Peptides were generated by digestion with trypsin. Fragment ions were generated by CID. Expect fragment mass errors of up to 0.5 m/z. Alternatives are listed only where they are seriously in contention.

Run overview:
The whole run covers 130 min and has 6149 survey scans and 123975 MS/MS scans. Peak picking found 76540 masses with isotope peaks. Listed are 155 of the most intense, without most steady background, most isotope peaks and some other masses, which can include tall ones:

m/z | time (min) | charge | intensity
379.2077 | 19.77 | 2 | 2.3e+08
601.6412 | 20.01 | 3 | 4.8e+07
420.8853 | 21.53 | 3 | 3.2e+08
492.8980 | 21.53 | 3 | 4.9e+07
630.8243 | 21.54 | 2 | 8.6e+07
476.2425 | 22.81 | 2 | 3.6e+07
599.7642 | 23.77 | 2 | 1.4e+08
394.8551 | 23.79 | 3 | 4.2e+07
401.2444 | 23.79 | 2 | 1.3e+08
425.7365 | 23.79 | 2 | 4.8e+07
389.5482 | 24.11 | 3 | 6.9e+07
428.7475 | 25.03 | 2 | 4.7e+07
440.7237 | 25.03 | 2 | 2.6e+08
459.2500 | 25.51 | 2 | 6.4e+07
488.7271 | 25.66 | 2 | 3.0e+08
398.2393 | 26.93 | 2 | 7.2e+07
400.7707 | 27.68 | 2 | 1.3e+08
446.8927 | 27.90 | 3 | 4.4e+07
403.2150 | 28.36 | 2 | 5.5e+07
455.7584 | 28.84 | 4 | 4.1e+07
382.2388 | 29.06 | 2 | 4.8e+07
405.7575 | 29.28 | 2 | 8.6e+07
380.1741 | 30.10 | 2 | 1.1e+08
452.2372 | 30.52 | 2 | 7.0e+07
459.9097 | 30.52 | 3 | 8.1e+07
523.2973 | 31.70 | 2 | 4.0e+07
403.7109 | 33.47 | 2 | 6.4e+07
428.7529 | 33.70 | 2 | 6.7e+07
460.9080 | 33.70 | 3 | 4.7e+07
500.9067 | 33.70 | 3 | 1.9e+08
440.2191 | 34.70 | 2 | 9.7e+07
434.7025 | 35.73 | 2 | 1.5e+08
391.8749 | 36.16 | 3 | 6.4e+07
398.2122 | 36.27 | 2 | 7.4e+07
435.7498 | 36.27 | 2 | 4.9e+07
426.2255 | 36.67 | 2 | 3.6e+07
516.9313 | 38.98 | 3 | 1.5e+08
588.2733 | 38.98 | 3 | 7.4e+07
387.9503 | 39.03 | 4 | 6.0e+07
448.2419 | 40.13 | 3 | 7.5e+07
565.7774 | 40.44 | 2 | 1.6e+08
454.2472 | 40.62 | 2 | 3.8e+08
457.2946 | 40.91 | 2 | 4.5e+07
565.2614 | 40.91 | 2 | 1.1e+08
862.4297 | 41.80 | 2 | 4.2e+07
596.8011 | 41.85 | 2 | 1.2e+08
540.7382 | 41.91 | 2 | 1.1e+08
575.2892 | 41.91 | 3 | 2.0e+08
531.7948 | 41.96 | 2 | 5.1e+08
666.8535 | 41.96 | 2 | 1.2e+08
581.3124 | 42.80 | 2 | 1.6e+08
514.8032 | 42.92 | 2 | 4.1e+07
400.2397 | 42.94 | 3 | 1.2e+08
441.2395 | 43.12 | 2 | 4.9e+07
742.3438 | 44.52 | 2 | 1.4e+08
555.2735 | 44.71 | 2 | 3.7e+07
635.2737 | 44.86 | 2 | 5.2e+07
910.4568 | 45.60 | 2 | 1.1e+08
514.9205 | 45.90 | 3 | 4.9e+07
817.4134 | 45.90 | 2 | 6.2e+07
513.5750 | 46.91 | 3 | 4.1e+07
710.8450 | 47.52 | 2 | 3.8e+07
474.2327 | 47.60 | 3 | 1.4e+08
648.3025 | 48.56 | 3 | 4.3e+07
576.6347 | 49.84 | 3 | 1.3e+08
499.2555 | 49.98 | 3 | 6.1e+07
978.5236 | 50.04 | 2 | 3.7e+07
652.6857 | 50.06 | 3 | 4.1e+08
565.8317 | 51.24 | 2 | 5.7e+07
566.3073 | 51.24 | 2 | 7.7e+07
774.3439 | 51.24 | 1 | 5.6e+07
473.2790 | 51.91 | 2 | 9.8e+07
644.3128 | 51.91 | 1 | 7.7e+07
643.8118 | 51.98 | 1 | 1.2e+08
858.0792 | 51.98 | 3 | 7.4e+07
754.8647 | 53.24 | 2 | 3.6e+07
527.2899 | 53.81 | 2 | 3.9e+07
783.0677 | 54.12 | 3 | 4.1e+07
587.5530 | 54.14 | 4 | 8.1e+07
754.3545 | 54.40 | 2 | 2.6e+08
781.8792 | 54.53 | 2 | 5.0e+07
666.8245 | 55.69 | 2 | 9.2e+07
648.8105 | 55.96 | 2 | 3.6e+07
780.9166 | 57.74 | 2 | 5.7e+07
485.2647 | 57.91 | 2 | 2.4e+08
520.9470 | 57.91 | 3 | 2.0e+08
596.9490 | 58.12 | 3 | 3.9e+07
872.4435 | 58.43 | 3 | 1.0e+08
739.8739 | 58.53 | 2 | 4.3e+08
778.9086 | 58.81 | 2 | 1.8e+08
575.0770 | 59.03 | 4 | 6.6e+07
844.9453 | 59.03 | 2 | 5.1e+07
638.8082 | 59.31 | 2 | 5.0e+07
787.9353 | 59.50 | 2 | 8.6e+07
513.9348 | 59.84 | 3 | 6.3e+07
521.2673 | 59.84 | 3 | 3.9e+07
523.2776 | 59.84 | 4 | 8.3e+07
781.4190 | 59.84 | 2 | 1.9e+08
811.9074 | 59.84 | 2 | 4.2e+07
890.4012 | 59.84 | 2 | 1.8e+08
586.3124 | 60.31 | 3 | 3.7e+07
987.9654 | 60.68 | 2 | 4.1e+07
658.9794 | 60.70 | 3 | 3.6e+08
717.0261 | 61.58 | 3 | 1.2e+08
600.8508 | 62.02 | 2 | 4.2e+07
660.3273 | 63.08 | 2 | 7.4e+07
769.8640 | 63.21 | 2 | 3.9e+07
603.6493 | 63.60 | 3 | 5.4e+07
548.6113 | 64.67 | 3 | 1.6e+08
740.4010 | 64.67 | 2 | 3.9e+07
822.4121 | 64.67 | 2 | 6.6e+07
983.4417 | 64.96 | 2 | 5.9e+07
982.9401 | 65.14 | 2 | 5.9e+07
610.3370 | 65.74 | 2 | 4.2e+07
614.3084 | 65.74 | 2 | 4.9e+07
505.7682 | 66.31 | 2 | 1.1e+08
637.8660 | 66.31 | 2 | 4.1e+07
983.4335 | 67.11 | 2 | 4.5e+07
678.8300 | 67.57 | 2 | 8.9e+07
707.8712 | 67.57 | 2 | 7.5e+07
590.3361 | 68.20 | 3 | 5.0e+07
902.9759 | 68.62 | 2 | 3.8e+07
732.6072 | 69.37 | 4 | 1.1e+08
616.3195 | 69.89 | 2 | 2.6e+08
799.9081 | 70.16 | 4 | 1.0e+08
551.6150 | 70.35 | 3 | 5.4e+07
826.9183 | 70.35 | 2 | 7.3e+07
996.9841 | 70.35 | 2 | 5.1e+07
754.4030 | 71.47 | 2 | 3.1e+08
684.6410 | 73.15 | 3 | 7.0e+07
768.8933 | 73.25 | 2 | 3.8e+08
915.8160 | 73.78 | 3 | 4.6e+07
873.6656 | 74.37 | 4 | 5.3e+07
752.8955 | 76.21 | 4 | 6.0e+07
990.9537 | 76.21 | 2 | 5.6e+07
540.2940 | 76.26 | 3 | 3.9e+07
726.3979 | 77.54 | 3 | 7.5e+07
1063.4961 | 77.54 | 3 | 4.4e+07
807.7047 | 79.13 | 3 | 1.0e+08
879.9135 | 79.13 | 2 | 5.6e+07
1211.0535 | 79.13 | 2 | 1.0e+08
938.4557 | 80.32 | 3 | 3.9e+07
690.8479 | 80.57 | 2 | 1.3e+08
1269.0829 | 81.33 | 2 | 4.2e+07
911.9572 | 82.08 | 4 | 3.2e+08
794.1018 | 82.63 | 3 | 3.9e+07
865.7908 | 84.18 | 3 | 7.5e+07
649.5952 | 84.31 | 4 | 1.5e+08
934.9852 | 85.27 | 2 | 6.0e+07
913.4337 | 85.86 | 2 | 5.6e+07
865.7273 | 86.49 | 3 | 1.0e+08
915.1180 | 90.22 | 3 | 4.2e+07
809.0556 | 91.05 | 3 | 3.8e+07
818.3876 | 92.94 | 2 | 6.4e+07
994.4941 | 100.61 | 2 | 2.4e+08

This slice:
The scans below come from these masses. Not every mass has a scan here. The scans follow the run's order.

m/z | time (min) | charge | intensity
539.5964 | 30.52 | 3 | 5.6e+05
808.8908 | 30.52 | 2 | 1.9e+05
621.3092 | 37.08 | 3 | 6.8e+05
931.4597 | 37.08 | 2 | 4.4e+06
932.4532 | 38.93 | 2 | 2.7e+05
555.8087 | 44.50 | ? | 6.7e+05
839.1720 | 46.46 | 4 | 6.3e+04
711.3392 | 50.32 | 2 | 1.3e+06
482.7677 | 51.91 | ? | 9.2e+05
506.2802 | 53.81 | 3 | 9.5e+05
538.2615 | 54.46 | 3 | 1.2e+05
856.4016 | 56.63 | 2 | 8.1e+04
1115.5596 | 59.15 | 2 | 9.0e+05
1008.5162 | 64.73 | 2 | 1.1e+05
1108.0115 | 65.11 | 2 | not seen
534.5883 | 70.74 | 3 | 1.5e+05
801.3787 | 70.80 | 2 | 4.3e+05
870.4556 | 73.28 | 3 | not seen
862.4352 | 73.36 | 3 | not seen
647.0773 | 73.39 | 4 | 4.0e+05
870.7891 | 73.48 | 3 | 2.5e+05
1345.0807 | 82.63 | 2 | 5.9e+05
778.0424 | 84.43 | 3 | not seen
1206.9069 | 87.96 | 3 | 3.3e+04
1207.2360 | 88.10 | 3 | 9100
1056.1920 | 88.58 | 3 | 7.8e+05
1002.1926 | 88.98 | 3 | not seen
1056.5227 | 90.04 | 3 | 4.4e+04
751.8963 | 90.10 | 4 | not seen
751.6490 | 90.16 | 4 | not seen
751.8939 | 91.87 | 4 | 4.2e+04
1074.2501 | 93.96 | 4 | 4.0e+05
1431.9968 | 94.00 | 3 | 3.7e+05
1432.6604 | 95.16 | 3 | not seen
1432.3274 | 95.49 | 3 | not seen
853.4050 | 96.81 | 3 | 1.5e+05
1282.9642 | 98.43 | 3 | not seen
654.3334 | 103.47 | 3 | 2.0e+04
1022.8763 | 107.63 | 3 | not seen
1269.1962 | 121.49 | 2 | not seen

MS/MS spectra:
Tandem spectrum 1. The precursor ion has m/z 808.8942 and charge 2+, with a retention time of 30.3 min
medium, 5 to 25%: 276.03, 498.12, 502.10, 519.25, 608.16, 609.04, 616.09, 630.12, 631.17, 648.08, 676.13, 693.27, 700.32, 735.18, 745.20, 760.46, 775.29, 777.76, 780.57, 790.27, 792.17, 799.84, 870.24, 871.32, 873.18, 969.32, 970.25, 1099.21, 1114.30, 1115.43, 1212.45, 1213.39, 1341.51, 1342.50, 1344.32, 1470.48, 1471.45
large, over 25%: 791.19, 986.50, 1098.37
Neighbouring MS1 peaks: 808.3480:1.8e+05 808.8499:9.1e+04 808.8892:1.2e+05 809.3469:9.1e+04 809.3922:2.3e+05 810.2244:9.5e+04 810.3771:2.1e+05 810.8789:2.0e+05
Suggested sequence: VRELENEVENEQ[Deamidated]K (85%) / VRELENEVEN[Deamidated]EQK (10%)
The site of the modification is ambiguous.
Fragment assignments (best match): 276.03 = y2; 498.12 = b4; 502.10 = y4-NH3; 519.25 = y4; 630.12 = y5-H2O; 648.08 = y5; 799.84 = p-H2O++; 870.24 = b7; 871.32 = b7 isotope; 969.32 = b8; 1098.37 = b9; 1099.21 = b9 isotope; 1212.45 = b10; 1213.39 = b10 isotope; 1341.51 = b11; 1342.50 = b11 isotope; 1344.32 = y11-NH3; 1470.48 = b12

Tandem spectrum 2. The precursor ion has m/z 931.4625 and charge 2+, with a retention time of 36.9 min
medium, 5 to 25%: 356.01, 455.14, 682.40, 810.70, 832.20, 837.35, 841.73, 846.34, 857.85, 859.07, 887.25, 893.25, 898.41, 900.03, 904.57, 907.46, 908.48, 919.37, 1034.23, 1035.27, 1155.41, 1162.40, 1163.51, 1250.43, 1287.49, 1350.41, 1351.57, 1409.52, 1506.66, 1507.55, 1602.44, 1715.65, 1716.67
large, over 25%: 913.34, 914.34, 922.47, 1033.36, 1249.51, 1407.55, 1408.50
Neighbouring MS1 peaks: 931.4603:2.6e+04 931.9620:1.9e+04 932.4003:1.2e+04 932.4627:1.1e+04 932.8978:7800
Suggested sequence: AVNAVGTSENSQESEVIK (99%)
Fragment assignments: 356.01 = b4; 455.14 = b5; 832.20 = y7; 837.35 = y16-H2O++; 846.34 = y16++; 919.37 = y8; 922.47 = p-H2O++; 1033.36 = y9; 1034.23 = y9 isotope; 1162.40 = y10; 1249.51 = y11; 1250.43 = y11 isotope; 1287.49 = b13; 1350.41 = y12; 1407.55 = y13; 1408.50 = y13 isotope; 1506.66 = y14; 1507.55 = y14 isotope; 1602.44 = b16; 1715.65 = b17; 1716.67 = b17 isotope

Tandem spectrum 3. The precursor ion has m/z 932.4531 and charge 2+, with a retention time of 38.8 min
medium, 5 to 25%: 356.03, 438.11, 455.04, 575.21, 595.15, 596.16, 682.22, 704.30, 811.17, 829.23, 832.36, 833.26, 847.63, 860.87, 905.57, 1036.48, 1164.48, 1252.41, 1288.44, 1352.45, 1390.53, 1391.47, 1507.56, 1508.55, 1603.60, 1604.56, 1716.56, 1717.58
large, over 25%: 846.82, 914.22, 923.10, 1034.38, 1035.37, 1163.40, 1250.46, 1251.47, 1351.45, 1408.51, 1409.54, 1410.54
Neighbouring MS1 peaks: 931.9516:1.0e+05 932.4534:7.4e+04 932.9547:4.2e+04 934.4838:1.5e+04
Suggested sequence: AVNAVGTSEN[Deamidated]SQESEVIK selected as M+1 (70%) / AVNAVGTSENSQ[Deamidated]ESEVIK selected as M+1 (20%)
Fragment assignments (best match): 356.03 = b4; 438.11 = b5-NH3; 455.04 = b5; 575.21 = y5; 595.15 = b7-H2O; 596.16 = b7-NH3; 682.22 = b8-H2O; 704.30 = y6; 829.23 = b9; 832.36 = y7; 833.26 = y7 isotope; 846.82 = y16++; 923.10 = p-H2O++; 1034.38 = y9; 1035.37 = y9 isotope; 1163.40 = y10; 1164.48 = y10 isotope; 1250.46 = y11; 1251.47 = y11 isotope; 1288.44 = b13; 1351.45 = y12; 1352.45 = y12 isotope; 1390.53 = y13-H2O; 1408.51 = y13; 1409.54 = y13 isotope; 1507.56 = y14; 1508.55 = y14 isotope; 1603.60 = b16; 1604.56 = b16 isotope; 1716.56 = b17; 1717.58 = b17 isotope

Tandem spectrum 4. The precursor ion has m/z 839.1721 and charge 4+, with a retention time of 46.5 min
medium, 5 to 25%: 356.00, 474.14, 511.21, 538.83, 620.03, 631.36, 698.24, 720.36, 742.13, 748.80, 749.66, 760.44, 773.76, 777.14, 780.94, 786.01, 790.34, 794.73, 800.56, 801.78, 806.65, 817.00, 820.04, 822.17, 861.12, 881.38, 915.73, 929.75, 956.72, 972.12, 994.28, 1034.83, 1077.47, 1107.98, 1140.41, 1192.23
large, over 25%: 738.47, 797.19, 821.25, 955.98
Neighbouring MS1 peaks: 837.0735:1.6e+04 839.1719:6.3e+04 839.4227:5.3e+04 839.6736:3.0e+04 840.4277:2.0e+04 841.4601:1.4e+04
Suggested sequence: TEEKPEEEPAPEEHKPQSLQELVSHTVVR selected as M+1 (85%)
Fragment assignments: 356.00 = y3-NH3; 474.14 = y4; 698.24 = y6; 738.47 = y19+++; 797.19 = y7; 817.00 = b14++; 861.12 = y15++; 929.75 = y16++ or b16++; 955.98 = y25+++; 972.12 = b8; 994.28 = y17++ or b26+++; 1140.41 = b10

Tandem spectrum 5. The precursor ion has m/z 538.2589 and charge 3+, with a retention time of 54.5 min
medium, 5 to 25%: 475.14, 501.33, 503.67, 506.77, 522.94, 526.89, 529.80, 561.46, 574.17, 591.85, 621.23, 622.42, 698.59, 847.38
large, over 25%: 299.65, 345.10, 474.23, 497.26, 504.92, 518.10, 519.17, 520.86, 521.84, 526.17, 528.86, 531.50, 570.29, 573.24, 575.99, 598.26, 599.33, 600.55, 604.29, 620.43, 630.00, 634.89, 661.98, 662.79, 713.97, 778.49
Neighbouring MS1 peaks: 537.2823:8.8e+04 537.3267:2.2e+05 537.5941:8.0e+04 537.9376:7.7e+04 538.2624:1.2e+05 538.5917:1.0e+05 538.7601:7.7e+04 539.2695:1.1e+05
Suggested sequence: KDQGGYEDFVEGLR (70%)
Fragment assignments: 345.10 = y3; 474.23 = y4; 475.14 = y4 isotope; 520.86 = b9++; 570.29 = b10++; 573.24 = y5; 634.89 = b11++

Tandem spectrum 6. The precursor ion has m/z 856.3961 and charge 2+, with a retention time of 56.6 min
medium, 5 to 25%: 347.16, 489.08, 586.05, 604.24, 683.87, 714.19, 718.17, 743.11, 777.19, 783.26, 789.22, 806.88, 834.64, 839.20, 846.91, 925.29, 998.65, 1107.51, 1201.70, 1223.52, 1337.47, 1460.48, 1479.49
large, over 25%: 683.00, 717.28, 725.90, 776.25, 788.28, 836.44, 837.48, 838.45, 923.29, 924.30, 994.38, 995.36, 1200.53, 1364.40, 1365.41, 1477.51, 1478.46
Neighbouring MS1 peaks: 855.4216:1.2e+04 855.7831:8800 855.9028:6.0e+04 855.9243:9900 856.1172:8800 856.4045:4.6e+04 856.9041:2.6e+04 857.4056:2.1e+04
Suggested sequence: MEIDDLASNM[Oxidation]EVISK selected as M+1 (85%)
Fragment assignments: 347.16 = y3; 489.08 = b4; 586.05 = b5-H2O; 604.24 = b5; 717.28 = b6; 718.17 = b6 isotope; 725.90 = y13++; 788.28 = b7; 789.22 = b7 isotope; 836.44 = y7; 846.91 = p-H2O++; 923.29 = y8; 924.30 = y8 isotope; 994.38 = y9; 1107.51 = y10; 1337.47 = y12; 1364.40 = b12; 1365.41 = b12 isotope; 1460.48 = b13-NH3; 1477.51 = b13

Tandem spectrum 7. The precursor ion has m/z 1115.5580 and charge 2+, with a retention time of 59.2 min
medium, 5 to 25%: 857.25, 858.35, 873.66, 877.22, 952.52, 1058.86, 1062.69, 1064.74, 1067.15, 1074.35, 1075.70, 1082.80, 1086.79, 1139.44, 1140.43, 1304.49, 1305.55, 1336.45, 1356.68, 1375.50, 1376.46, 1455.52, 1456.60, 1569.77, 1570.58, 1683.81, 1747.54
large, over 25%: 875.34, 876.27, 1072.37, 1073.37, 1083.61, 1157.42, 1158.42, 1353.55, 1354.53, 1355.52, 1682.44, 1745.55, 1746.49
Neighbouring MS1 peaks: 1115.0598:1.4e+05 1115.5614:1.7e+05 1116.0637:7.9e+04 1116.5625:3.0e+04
Suggested sequence: VIYQGVNTPGQPVSLEGQQQS selected as M+1 (65%) / VIYQGVNTPGQPVSLEGQQ[Deamidated]QS (5%)
Fragment assignments (best match): 857.25 = b8-H2O; 858.35 = b8-NH3 or y8-H2O; 875.34 = b8; 876.27 = y8; 877.22 = y8 isotope; 1072.37 = y10; 1073.37 = y10 isotope; 1139.44 = b11-H2O; 1157.42 = b11; 1158.42 = b11 isotope; 1336.45 = b13-NH3 or y13-H2O; 1353.55 = b13; 1354.53 = y13; 1355.52 = y13 isotope; 1455.52 = y14; 1456.60 = y14 isotope

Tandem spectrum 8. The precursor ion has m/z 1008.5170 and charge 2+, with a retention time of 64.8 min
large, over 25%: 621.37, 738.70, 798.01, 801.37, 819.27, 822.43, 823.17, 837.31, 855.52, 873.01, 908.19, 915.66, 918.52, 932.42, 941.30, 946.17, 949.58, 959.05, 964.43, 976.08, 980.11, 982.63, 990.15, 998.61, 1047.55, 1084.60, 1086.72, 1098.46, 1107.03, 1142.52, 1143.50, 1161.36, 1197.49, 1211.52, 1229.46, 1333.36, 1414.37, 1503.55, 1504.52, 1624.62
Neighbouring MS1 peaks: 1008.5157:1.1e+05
Suggested sequence: VTALQGGC[Carbamidomethyl]SPLLAQDIMNK (99%)
Fragment assignments: 801.37 = y7-H2O; 819.27 = y7; 873.01 = y16++; 908.19 = y17++; 932.42 = y8; 959.05 = y18++; 1084.60 = b11; 1142.52 = y10; 1197.49 = b12; 1229.46 = y11; 1503.55 = y14; 1504.52 = y14 isotope; 1624.62 = b16

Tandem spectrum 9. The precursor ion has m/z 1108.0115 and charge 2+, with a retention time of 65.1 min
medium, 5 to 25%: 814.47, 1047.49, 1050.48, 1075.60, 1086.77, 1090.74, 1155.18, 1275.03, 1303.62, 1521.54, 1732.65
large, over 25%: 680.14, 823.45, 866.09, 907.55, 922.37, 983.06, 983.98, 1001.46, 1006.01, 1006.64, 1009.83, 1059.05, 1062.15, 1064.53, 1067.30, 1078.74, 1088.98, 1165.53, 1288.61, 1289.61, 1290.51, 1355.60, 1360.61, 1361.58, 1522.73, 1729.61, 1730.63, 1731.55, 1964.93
Suggested sequence: none found

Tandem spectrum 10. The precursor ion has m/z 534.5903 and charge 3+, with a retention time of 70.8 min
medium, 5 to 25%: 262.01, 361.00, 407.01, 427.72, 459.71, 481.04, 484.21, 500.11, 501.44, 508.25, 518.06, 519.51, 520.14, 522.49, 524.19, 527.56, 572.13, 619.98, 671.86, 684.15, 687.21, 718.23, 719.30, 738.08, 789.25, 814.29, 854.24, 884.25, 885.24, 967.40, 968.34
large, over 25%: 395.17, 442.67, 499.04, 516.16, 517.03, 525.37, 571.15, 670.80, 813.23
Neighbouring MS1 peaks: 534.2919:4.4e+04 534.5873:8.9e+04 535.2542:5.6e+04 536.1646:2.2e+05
Suggested sequence: VESLAAFAEC[Carbamidomethyl]YVDK (99%)
Fragment assignments: 262.01 = y2; 361.00 = y3; 395.17 = b8++; 407.01 = y6++; 442.67 = y7++; 459.71 = b9++; 516.16 = y8++; 524.19 = y4; 571.15 = b6; 572.13 = b6 isotope; 670.80 = b12++; 684.15 = y5; 687.21 = y12++; 718.23 = b7; 789.25 = b8; 813.23 = y6; 814.29 = y6 isotope; 884.25 = y7

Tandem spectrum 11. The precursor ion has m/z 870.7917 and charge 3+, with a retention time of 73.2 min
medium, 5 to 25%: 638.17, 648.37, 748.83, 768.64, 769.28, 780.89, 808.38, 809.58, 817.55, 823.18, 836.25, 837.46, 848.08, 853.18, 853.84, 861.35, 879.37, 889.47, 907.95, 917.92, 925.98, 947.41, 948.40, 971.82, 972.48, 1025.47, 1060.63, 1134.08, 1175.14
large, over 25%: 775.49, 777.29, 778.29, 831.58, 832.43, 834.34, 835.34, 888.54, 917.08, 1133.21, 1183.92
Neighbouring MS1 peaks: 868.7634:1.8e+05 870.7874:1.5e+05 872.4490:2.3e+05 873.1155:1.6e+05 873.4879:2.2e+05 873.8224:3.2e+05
Suggested sequence: DFIYVSQDPKDQLLLGPTYATPK selected as M+1 (85%)
Fragment assignments: 638.17 = b5; 775.49 = b13++; 777.29 = y7; 778.29 = y7 isotope; 831.58 = b14++; 834.34 = y8; 835.34 = y8 isotope; 853.18 = b7; 879.37 = y16++ or b15-H2O++; 888.54 = b15++; 907.95 = b16-H2O++; 917.08 = b16++; 947.41 = y9; 948.40 = y9 isotope; 1060.63 = y10; 1133.21 = b20++; 1183.92 = b21++

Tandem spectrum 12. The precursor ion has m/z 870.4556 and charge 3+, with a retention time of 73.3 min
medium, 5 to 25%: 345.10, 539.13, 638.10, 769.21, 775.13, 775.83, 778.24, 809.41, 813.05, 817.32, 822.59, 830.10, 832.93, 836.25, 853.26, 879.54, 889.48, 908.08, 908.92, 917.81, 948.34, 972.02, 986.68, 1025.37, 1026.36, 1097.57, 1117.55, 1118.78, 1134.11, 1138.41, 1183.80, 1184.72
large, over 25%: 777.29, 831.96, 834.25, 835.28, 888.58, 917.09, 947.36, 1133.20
Suggested sequence: DFIYVSQDPKDQLLLGPTYATPK (99%)
Fragment assignments: 345.10 = y3; 539.13 = b4; 638.10 = b5; 775.83 = b13++; 777.29 = y7; 778.24 = y7 isotope; 817.32 = y8-NH3; 831.96 = b14++; 834.25 = y8; 835.28 = y8 isotope; 853.26 = b7; 888.58 = b15++; 908.08 = b16-H2O++; 917.09 = b16++; 947.36 = y9; 948.34 = y9 isotope; 986.68 = y18++; 1097.57 = b19++; 1117.55 = y20++; 1133.20 = b20++; 1183.80 = b21++

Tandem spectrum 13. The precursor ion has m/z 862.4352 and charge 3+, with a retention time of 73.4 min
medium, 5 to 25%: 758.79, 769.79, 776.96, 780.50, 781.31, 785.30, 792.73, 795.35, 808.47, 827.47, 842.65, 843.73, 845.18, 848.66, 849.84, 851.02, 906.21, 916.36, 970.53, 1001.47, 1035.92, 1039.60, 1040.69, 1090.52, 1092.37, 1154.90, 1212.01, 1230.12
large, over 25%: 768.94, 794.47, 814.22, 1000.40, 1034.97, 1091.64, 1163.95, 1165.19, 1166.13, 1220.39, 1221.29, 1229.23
Suggested sequence: KQFLEELLTTQCDRFSQEEIK (99%)
Fragment assignments: 906.21 = y15++; 970.53 = y16++ or b16++; 1034.97 = y17++ or b17++; 1091.64 = y18++; 1163.95 = b19++; 1165.19 = y19++; 1220.39 = b20++; 1229.23 = y20++

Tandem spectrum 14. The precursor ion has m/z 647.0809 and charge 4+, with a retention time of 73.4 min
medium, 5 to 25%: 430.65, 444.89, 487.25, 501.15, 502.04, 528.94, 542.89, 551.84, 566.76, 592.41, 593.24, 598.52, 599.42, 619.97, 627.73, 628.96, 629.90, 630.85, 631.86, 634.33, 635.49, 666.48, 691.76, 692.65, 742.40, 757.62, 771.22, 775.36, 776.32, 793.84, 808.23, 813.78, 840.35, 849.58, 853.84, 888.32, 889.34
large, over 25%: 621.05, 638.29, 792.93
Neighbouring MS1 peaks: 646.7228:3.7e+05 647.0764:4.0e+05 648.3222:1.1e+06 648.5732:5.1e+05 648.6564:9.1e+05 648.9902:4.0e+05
Suggested sequence: KQFLEELLTTQCDRFSQEEIK (90%)
Fragment assignments: 444.89 = b7++; 551.84 = b9++; 627.73 = y10++; 666.48 = b11++; 691.76 = y11++; 742.40 = y12++; 775.36 = b6 or b13++; 792.93 = y13++; 849.58 = y14++; 853.84 = b14++; 888.32 = b7

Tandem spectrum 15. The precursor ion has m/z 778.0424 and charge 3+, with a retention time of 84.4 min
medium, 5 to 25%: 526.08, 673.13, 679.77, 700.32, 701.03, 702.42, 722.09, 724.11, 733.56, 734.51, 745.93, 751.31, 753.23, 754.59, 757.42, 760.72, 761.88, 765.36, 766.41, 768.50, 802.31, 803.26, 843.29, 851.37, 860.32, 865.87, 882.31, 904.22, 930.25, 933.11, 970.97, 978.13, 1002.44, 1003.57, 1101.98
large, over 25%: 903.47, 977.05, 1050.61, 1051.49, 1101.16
Suggested sequence: MTFFSDGELVFKDIVEDPDK (90%)
Fragment assignments: 702.42 = y6; 802.31 = y14++; 865.87 = b15++; 903.47 = y16++; 977.05 = y17++; 1050.61 = y18++; 1101.16 = y19++

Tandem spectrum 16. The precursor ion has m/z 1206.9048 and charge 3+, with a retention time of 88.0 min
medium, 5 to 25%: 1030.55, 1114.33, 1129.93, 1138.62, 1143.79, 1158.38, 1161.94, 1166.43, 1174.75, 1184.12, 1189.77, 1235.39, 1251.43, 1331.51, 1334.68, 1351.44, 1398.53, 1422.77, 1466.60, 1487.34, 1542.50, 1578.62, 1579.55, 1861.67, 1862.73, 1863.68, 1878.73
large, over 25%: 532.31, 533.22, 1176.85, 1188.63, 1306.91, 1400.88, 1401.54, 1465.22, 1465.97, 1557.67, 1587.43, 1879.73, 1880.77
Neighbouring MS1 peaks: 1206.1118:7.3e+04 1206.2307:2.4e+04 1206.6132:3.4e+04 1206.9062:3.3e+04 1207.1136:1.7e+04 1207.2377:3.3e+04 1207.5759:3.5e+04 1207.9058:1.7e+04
Suggested sequence: TYLQALPYFDRLDYVSMMC[Carbamidomethyl]NEQAYSIAVEK (40%) / TYLQALPYFDRLDYVSMMC[Carbamidomethyl]NEQAYSLAVEK (20%)
Leucine and isoleucine cannot be told apart here.
Fragment assignments (best match): 1251.43 = y11; 1465.22 = y24++; 1487.34 = b24++; 1542.50 = y13; 1557.67 = y26++; 1587.43 = b26++

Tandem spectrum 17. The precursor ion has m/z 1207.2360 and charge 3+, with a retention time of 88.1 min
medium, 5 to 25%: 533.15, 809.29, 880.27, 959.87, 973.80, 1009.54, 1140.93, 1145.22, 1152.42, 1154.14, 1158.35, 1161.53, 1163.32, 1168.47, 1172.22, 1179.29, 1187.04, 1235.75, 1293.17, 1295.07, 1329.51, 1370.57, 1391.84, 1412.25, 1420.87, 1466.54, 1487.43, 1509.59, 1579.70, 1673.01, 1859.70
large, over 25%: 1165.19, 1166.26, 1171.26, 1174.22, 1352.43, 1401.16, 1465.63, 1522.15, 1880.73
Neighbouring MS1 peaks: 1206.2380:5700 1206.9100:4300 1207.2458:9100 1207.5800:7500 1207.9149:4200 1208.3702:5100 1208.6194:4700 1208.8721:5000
Suggested sequence: TYLQALPYFDRLDYVSMMC[Carbamidomethyl]NEQ[Deamidated]AYSIAVEK (30%) / TYLQALPYFDRLDYVSMMC[Carbamidomethyl]N[Deamidated]EQAYSIAVEK (5%)
The site of the modification is ambiguous.
Fragment assignments (best match): 809.29 = y7; 880.27 = y8 or b14++; 973.80 = b16++; 1009.54 = y9; 1370.57 = b22++; 1465.63 = y24++; 1522.15 = y25++ or b25-H2O++; 1673.01 = b28++

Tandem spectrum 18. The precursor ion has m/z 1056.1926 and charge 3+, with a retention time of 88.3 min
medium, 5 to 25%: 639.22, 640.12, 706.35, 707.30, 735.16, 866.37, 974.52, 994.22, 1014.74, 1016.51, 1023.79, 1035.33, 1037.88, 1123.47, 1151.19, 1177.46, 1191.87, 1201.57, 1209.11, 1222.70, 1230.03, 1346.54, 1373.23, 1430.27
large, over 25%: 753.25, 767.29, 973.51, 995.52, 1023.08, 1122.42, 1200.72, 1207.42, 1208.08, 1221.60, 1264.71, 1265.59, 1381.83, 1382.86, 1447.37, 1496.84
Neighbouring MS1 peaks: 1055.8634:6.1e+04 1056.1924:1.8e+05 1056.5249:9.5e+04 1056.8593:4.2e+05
Suggested sequence: THTQDAVPLTLGQEFSGYVQQVQYAMVR (90%)
Fragment assignments: 639.22 = y5; 735.16 = b7-H2O; 753.25 = b7; 767.29 = y6; 866.37 = y7; 973.51 = b18++; 995.52 = y17++; 1023.08 = b19++; 1122.42 = y9; 1123.47 = y9 isotope; 1151.19 = b21++; 1177.46 = b11; 1200.72 = b22++; 1208.08 = y21++; 1221.60 = y10; 1222.70 = y10 isotope; 1264.71 = b23++; 1346.54 = b24++; 1381.83 = b25++; 1447.37 = b26++; 1496.84 = b27++

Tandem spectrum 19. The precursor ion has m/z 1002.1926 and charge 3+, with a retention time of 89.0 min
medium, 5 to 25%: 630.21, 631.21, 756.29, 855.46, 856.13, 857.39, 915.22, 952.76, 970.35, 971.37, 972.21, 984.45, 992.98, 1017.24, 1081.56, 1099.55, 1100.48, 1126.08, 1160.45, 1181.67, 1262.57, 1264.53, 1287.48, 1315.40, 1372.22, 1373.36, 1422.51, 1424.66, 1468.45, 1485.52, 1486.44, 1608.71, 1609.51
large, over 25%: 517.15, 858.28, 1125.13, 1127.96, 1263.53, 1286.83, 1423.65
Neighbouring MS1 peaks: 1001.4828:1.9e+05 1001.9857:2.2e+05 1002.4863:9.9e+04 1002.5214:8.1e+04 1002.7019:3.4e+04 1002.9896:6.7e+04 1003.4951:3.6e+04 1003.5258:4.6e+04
Suggested sequence: FDLGPLLSEPLVLYNQNLSNRPSFN[Deamidated]R (20%) / FDLGPLLSEPLVLYNQNLSN[Deamidated]RPSFNR (20%) / FDLGPLLSEPLVLYN[Deamidated]QNLSNRPSFNR (15%) / FDLGPLLSEPLVLYNQN[Deamidated]LSNRPSFNR (15%)
The site of the modification is ambiguous.
Fragment assignments (best match): 756.29 = b7; 858.28 = y22+++; 915.22 = y24+++; 1017.24 = y17++; 1081.56 = y18++; 1125.13 = y19++; 1181.67 = y20++; 1286.83 = y22++; 1315.40 = y23++; 1372.22 = y24++

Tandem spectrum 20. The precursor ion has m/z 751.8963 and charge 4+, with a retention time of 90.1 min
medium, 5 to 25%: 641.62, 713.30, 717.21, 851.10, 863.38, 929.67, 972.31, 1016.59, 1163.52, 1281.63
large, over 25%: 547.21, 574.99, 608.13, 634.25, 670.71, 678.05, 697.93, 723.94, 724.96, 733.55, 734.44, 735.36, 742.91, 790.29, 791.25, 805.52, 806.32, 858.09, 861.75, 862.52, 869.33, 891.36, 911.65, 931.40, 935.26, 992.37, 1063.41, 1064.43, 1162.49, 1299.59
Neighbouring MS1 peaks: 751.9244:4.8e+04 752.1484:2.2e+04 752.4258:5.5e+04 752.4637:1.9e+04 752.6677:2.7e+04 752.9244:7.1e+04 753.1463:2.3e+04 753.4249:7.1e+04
Suggested sequence: FDLGPLLSEPLVLYNQNLSNRPSFNR selected as M+1 (60%)
Fragment assignments: 574.99 = y14+++; 608.13 = y15+++; 641.62 = b12++; 678.05 = y17+++; 697.93 = b13++; 723.94 = y12++; 805.52 = y13++; 858.09 = y22+++; 861.75 = y14++; 911.65 = y15++; 972.31 = b9; 1016.59 = y17++; 1281.63 = b12

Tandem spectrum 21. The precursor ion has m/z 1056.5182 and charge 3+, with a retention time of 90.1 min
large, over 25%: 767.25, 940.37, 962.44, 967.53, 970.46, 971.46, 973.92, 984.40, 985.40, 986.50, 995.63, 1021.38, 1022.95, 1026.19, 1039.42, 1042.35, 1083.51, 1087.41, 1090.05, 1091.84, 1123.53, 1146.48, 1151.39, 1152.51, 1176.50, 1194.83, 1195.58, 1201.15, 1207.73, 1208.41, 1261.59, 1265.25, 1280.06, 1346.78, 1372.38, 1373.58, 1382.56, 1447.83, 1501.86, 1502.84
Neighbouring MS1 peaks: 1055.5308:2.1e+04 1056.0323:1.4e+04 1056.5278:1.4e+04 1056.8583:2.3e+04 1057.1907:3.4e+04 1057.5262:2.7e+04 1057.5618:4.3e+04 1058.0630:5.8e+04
Suggested sequence: THTQDAVPLTLGQEFSGYVQQ[Deamidated]VQYAMVR (50%) / THTQDAVPLTLGQEFSGYVQ[Deamidated]QVQYAMVR (35%)
The site of the modification is ambiguous.
Fragment assignments (best match): 767.25 = y6; 967.53 = y16++; 973.92 = b18++; 995.63 = y8; 1022.95 = b19++ or y27+++; 1087.41 = b20++; 1123.53 = y9; 1201.15 = b22++; 1208.41 = y21++; 1265.25 = b23++; 1346.78 = b24++; 1382.56 = b25++; 1447.83 = b26++

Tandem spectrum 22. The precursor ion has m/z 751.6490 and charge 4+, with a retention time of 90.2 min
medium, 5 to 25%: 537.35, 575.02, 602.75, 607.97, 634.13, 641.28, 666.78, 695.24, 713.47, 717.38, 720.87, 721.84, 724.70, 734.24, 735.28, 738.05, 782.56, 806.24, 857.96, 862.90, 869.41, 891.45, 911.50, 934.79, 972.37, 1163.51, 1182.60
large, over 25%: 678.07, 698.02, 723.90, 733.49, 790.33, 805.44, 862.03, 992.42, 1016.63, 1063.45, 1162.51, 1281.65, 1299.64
Suggested sequence: FDLGPLLSEPLVLYNQNLSNRPSFNR (90%)
Fragment assignments: 678.07 = y17+++; 698.02 = b13++; 723.90 = y12++; 805.44 = y13++; 857.96 = y22+++; 862.03 = y14++; 891.45 = b16-H2O++; 911.50 = y15++; 972.37 = b9; 1016.63 = y17++; 1182.60 = b11; 1281.65 = b12

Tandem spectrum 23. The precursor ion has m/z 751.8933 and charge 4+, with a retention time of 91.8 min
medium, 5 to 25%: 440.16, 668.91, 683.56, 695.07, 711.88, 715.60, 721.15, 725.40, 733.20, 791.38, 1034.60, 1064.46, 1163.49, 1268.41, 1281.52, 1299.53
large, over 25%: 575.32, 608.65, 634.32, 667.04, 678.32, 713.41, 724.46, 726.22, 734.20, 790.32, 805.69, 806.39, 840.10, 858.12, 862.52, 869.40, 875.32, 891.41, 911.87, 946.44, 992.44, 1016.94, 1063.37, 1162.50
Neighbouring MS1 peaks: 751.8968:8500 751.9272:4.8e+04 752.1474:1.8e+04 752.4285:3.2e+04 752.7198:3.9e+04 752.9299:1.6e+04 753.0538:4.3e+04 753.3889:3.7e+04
Suggested sequence: FDLGPLLSEPLVLYN[Deamidated]QNLSNRPSFNR (25%) / FDLGPLLSEPLVLYNQNLSNRPSFN[Deamidated]R (20%) / FDLGPLLSEPLVLYNQNLSN[Deamidated]RPSFNR (20%) / FDLGPLLSEPLVLYNQ[Deamidated]NLSNRPSFNR (15%)
The site of the modification is ambiguous.
Fragment assignments (best match): 575.32 = y14+++; 608.65 = y15+++; 667.04 = y11++; 678.32 = y17+++; 724.46 = y12++; 805.69 = y13++; 858.12 = y22+++; 862.52 = y14++; 911.87 = y15++; 1016.94 = y17++; 1281.52 = b12

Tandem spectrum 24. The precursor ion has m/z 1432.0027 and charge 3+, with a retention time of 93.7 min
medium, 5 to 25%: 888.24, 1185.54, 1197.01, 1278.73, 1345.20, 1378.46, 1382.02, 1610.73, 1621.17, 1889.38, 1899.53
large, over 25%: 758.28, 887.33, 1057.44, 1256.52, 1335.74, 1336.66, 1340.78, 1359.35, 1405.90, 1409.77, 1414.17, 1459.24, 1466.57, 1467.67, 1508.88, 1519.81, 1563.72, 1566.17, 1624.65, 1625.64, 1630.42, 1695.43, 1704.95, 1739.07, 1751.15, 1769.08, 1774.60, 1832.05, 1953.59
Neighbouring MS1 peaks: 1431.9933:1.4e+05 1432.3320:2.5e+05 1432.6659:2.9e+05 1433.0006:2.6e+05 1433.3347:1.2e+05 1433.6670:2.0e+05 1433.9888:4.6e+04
Suggested sequence: EMQENDASMQNVVFDYLHATAFQGTPLAQAVEGPSENVR (99%)
Fragment assignments: 758.28 = y7; 887.33 = y8; 1057.44 = y10; 1185.54 = y11; 1197.01 = y23++; 1256.52 = y12; 1278.73 = y24++; 1335.74 = b23++; 1336.66 = y25++; 1345.20 = y37+++; 1359.35 = b12-H2O; 1409.77 = y26++; 1459.24 = y27++; 1466.57 = y14; 1467.67 = y14 isotope; 1508.88 = y28++; 1519.81 = b27++; 1566.17 = y29++; 1610.73 = b29-NH3++ or b29-H2O++; 1621.17 = y30-NH3++ or y30-H2O++; 1624.65 = y16; 1625.64 = y16 isotope; 1695.43 = y31++; 1739.07 = y32++; 1769.08 = b32++; 1774.60 = y33++; 1832.05 = y34++; 1889.38 = b35++ or y35++; 1953.59 = y36++

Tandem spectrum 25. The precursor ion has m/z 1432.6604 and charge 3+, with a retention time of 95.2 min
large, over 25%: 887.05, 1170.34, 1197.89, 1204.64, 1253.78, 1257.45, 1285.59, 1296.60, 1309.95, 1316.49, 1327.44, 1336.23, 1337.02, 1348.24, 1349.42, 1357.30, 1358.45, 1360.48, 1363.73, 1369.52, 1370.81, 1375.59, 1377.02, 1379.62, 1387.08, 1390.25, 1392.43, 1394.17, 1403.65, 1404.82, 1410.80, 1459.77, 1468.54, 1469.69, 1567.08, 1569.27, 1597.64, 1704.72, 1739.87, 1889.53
Suggested sequence: no reliable match

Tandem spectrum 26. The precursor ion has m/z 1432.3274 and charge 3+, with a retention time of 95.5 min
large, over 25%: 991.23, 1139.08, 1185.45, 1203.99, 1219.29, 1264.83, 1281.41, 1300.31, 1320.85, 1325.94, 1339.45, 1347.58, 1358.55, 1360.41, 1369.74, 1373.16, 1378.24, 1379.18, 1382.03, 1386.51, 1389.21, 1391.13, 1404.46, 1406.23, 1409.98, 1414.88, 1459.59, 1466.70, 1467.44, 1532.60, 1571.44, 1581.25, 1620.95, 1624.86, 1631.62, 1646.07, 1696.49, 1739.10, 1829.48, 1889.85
Suggested sequence: unassigned

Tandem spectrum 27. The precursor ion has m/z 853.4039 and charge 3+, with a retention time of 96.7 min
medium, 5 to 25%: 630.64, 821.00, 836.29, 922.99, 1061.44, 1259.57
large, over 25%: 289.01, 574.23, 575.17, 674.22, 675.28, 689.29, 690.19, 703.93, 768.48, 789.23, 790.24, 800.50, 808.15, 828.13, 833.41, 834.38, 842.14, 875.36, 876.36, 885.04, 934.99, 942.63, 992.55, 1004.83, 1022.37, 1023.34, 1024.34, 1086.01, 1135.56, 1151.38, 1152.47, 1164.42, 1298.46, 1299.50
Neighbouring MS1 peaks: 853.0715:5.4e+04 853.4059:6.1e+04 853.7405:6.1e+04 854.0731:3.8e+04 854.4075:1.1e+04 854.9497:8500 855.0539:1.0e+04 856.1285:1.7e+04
Suggested sequence: VKEFGIDPQNMFEFWDWVGGR selected as M+1 (90%)
Fragment assignments: 289.01 = y3; 574.23 = y5; 630.64 = b11++; 674.22 = b6; 675.28 = b6 isotope; 689.29 = y6; 690.19 = y6 isotope; 703.93 = b12++; 768.48 = b13++; 789.23 = b7; 836.29 = y13++; 842.14 = b14++; 875.36 = y7; 876.36 = y7 isotope; 885.04 = y14++; 934.99 = b15++; 942.63 = y15++; 992.55 = b16++; 1022.37 = y8; 1023.34 = y8 isotope; 1151.38 = y9; 1152.47 = y9 isotope; 1259.57 = b11; 1298.46 = y10; 1299.50 = y10 isotope

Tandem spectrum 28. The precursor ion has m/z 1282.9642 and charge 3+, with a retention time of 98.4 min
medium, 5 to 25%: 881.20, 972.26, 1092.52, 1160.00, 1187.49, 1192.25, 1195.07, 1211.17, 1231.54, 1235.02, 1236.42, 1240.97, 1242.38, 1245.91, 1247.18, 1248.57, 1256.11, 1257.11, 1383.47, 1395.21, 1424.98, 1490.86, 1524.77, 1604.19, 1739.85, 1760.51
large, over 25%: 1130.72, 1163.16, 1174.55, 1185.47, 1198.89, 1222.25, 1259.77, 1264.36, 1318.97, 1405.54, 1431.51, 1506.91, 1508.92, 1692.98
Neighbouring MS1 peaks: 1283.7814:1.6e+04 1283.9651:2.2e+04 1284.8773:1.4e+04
Suggested sequence: ASATGMIIMDSVEVPEENVLPNVSSLAGPFGC[Carbamidomethyl]LNTAR (60%)
Fragment assignments: 1092.52 = y10 or b21++; 1163.16 = y11; 1198.89 = b23++; 1242.38 = b24++; 1405.54 = b14; 1760.51 = b17 or y17

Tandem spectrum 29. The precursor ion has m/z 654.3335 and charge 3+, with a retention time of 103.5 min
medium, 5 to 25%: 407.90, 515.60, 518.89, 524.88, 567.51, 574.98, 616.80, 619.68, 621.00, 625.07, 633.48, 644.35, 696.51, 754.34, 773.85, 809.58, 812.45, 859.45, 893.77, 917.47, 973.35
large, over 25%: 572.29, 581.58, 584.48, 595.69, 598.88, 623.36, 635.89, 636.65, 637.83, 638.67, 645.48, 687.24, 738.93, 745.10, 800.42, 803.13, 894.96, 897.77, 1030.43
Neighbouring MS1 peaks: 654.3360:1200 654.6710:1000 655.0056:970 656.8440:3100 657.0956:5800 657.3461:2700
Suggested sequence: TAQLTSLAMLMLDSFYR (99%)
Fragment assignments: 572.29 = y4; 581.58 = b11++; 637.83 = b12++; 687.24 = y5; 738.93 = b14++; 800.42 = y6; 812.45 = b15++; 893.77 = b16++; 894.96 = y15++; 917.47 = b9; 1030.43 = b10

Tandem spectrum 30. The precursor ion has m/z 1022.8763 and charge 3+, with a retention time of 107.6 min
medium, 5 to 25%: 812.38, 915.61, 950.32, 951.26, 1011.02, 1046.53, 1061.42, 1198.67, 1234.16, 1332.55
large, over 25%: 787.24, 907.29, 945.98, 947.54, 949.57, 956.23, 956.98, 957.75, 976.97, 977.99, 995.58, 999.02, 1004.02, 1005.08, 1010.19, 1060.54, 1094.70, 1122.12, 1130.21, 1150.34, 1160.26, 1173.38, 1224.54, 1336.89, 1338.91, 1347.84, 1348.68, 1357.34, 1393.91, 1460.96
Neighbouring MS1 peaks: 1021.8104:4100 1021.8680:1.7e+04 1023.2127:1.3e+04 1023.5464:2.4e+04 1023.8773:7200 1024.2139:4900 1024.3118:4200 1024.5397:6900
Suggested sequence: DGSIPLPAEILAGGCAGGSQVIFTNPLEIVK (60%)
Fragment assignments: 812.38 = y7; 945.98 = y19++; 947.54 = b21++; 1004.02 = b22++; 1060.54 = y9; 1061.42 = y9 isotope; 1224.54 = b26-H2O++; 1347.84 = y27++; 1460.96 = b30++

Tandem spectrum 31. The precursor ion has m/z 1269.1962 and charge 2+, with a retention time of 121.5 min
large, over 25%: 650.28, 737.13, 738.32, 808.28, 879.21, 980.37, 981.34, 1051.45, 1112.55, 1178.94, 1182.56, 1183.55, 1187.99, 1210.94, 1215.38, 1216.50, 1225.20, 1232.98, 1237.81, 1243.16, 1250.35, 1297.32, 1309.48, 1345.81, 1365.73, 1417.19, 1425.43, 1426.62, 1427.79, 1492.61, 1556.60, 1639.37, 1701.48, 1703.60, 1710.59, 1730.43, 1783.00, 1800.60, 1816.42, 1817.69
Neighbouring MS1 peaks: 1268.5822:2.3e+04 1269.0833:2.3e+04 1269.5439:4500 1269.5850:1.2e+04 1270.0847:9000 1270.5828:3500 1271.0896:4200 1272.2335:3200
Suggested sequence: none found

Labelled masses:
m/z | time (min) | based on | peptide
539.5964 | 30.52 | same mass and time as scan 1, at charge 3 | VRELENEVENEQ[Deamidated]K (site uncertain)
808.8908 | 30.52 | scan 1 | VRELENEVENEQ[Deamidated]K (site uncertain)
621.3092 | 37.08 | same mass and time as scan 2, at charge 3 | AVNAVGTSENSQESEVIK
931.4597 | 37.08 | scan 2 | AVNAVGTSENSQESEVIK
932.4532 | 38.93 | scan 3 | AVNAVGTSEN[Deamidated]SQESEVIK selected as M+1 (uncertain)
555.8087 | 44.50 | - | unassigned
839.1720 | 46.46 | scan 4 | TEEKPEEEPAPEEHKPQSLQELVSHTVVR selected as M+1
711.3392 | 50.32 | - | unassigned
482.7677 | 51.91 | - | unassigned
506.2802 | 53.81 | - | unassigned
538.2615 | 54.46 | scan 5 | KDQGGYEDFVEGLR (uncertain)
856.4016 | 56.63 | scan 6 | MEIDDLASNM[Oxidation]EVISK selected as M+1
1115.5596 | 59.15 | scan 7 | VIYQGVNTPGQPVSLEGQQQS selected as M+1 (uncertain)
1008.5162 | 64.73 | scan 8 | VTALQGGC[Carbamidomethyl]SPLLAQDIMNK
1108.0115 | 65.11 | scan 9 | unassigned
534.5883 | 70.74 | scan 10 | VESLAAFAEC[Carbamidomethyl]YVDK
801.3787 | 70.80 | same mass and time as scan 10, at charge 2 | VESLAAFAEC[Carbamidomethyl]YVDK
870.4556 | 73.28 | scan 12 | DFIYVSQDPKDQLLLGPTYATPK
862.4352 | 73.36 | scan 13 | KQFLEELLTTQCDRFSQEEIK
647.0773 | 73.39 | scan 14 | KQFLEELLTTQCDRFSQEEIK
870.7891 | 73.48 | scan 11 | DFIYVSQDPKDQLLLGPTYATPK selected as M+1
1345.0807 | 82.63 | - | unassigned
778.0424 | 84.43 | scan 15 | MTFFSDGELVFKDIVEDPDK
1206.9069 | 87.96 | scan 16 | TYLQALPYFDRLDYVSMMC[Carbamidomethyl]NEQAYSIAVEK (only a guess)
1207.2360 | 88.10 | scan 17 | TYLQALPYFDRLDYVSMMC[Carbamidomethyl]NEQ[Deamidated]AYSIAVEK (only a guess)
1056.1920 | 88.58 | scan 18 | THTQDAVPLTLGQEFSGYVQQVQYAMVR
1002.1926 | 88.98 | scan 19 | FDLGPLLSEPLVLYNQNLSNRPSFN[Deamidated]R (only a guess)
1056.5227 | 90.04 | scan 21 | THTQDAVPLTLGQEFSGYVQQ[Deamidated]VQYAMVR (site uncertain)
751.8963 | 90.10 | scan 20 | FDLGPLLSEPLVLYNQNLSNRPSFNR selected as M+1 (uncertain)
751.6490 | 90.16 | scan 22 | FDLGPLLSEPLVLYNQNLSNRPSFNR
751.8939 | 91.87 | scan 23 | FDLGPLLSEPLVLYN[Deamidated]QNLSNRPSFNR (only a guess)
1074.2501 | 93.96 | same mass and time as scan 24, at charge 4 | EMQENDASMQNVVFDYLHATAFQGTPLAQAVEGPSENVR
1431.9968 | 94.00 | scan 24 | EMQENDASMQNVVFDYLHATAFQGTPLAQAVEGPSENVR
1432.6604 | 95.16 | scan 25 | unassigned
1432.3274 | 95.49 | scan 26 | unassigned
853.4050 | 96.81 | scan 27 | VKEFGIDPQNMFEFWDWVGGR selected as M+1
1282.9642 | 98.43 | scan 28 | ASATGMIIMDSVEVPEENVLPNVSSLAGPFGC[Carbamidomethyl]LNTAR (uncertain)
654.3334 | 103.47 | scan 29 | TAQLTSLAMLMLDSFYR
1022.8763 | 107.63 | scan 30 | DGSIPLPAEILAGGCAGGSQVIFTNPLEIVK (uncertain)
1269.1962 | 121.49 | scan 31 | unassigned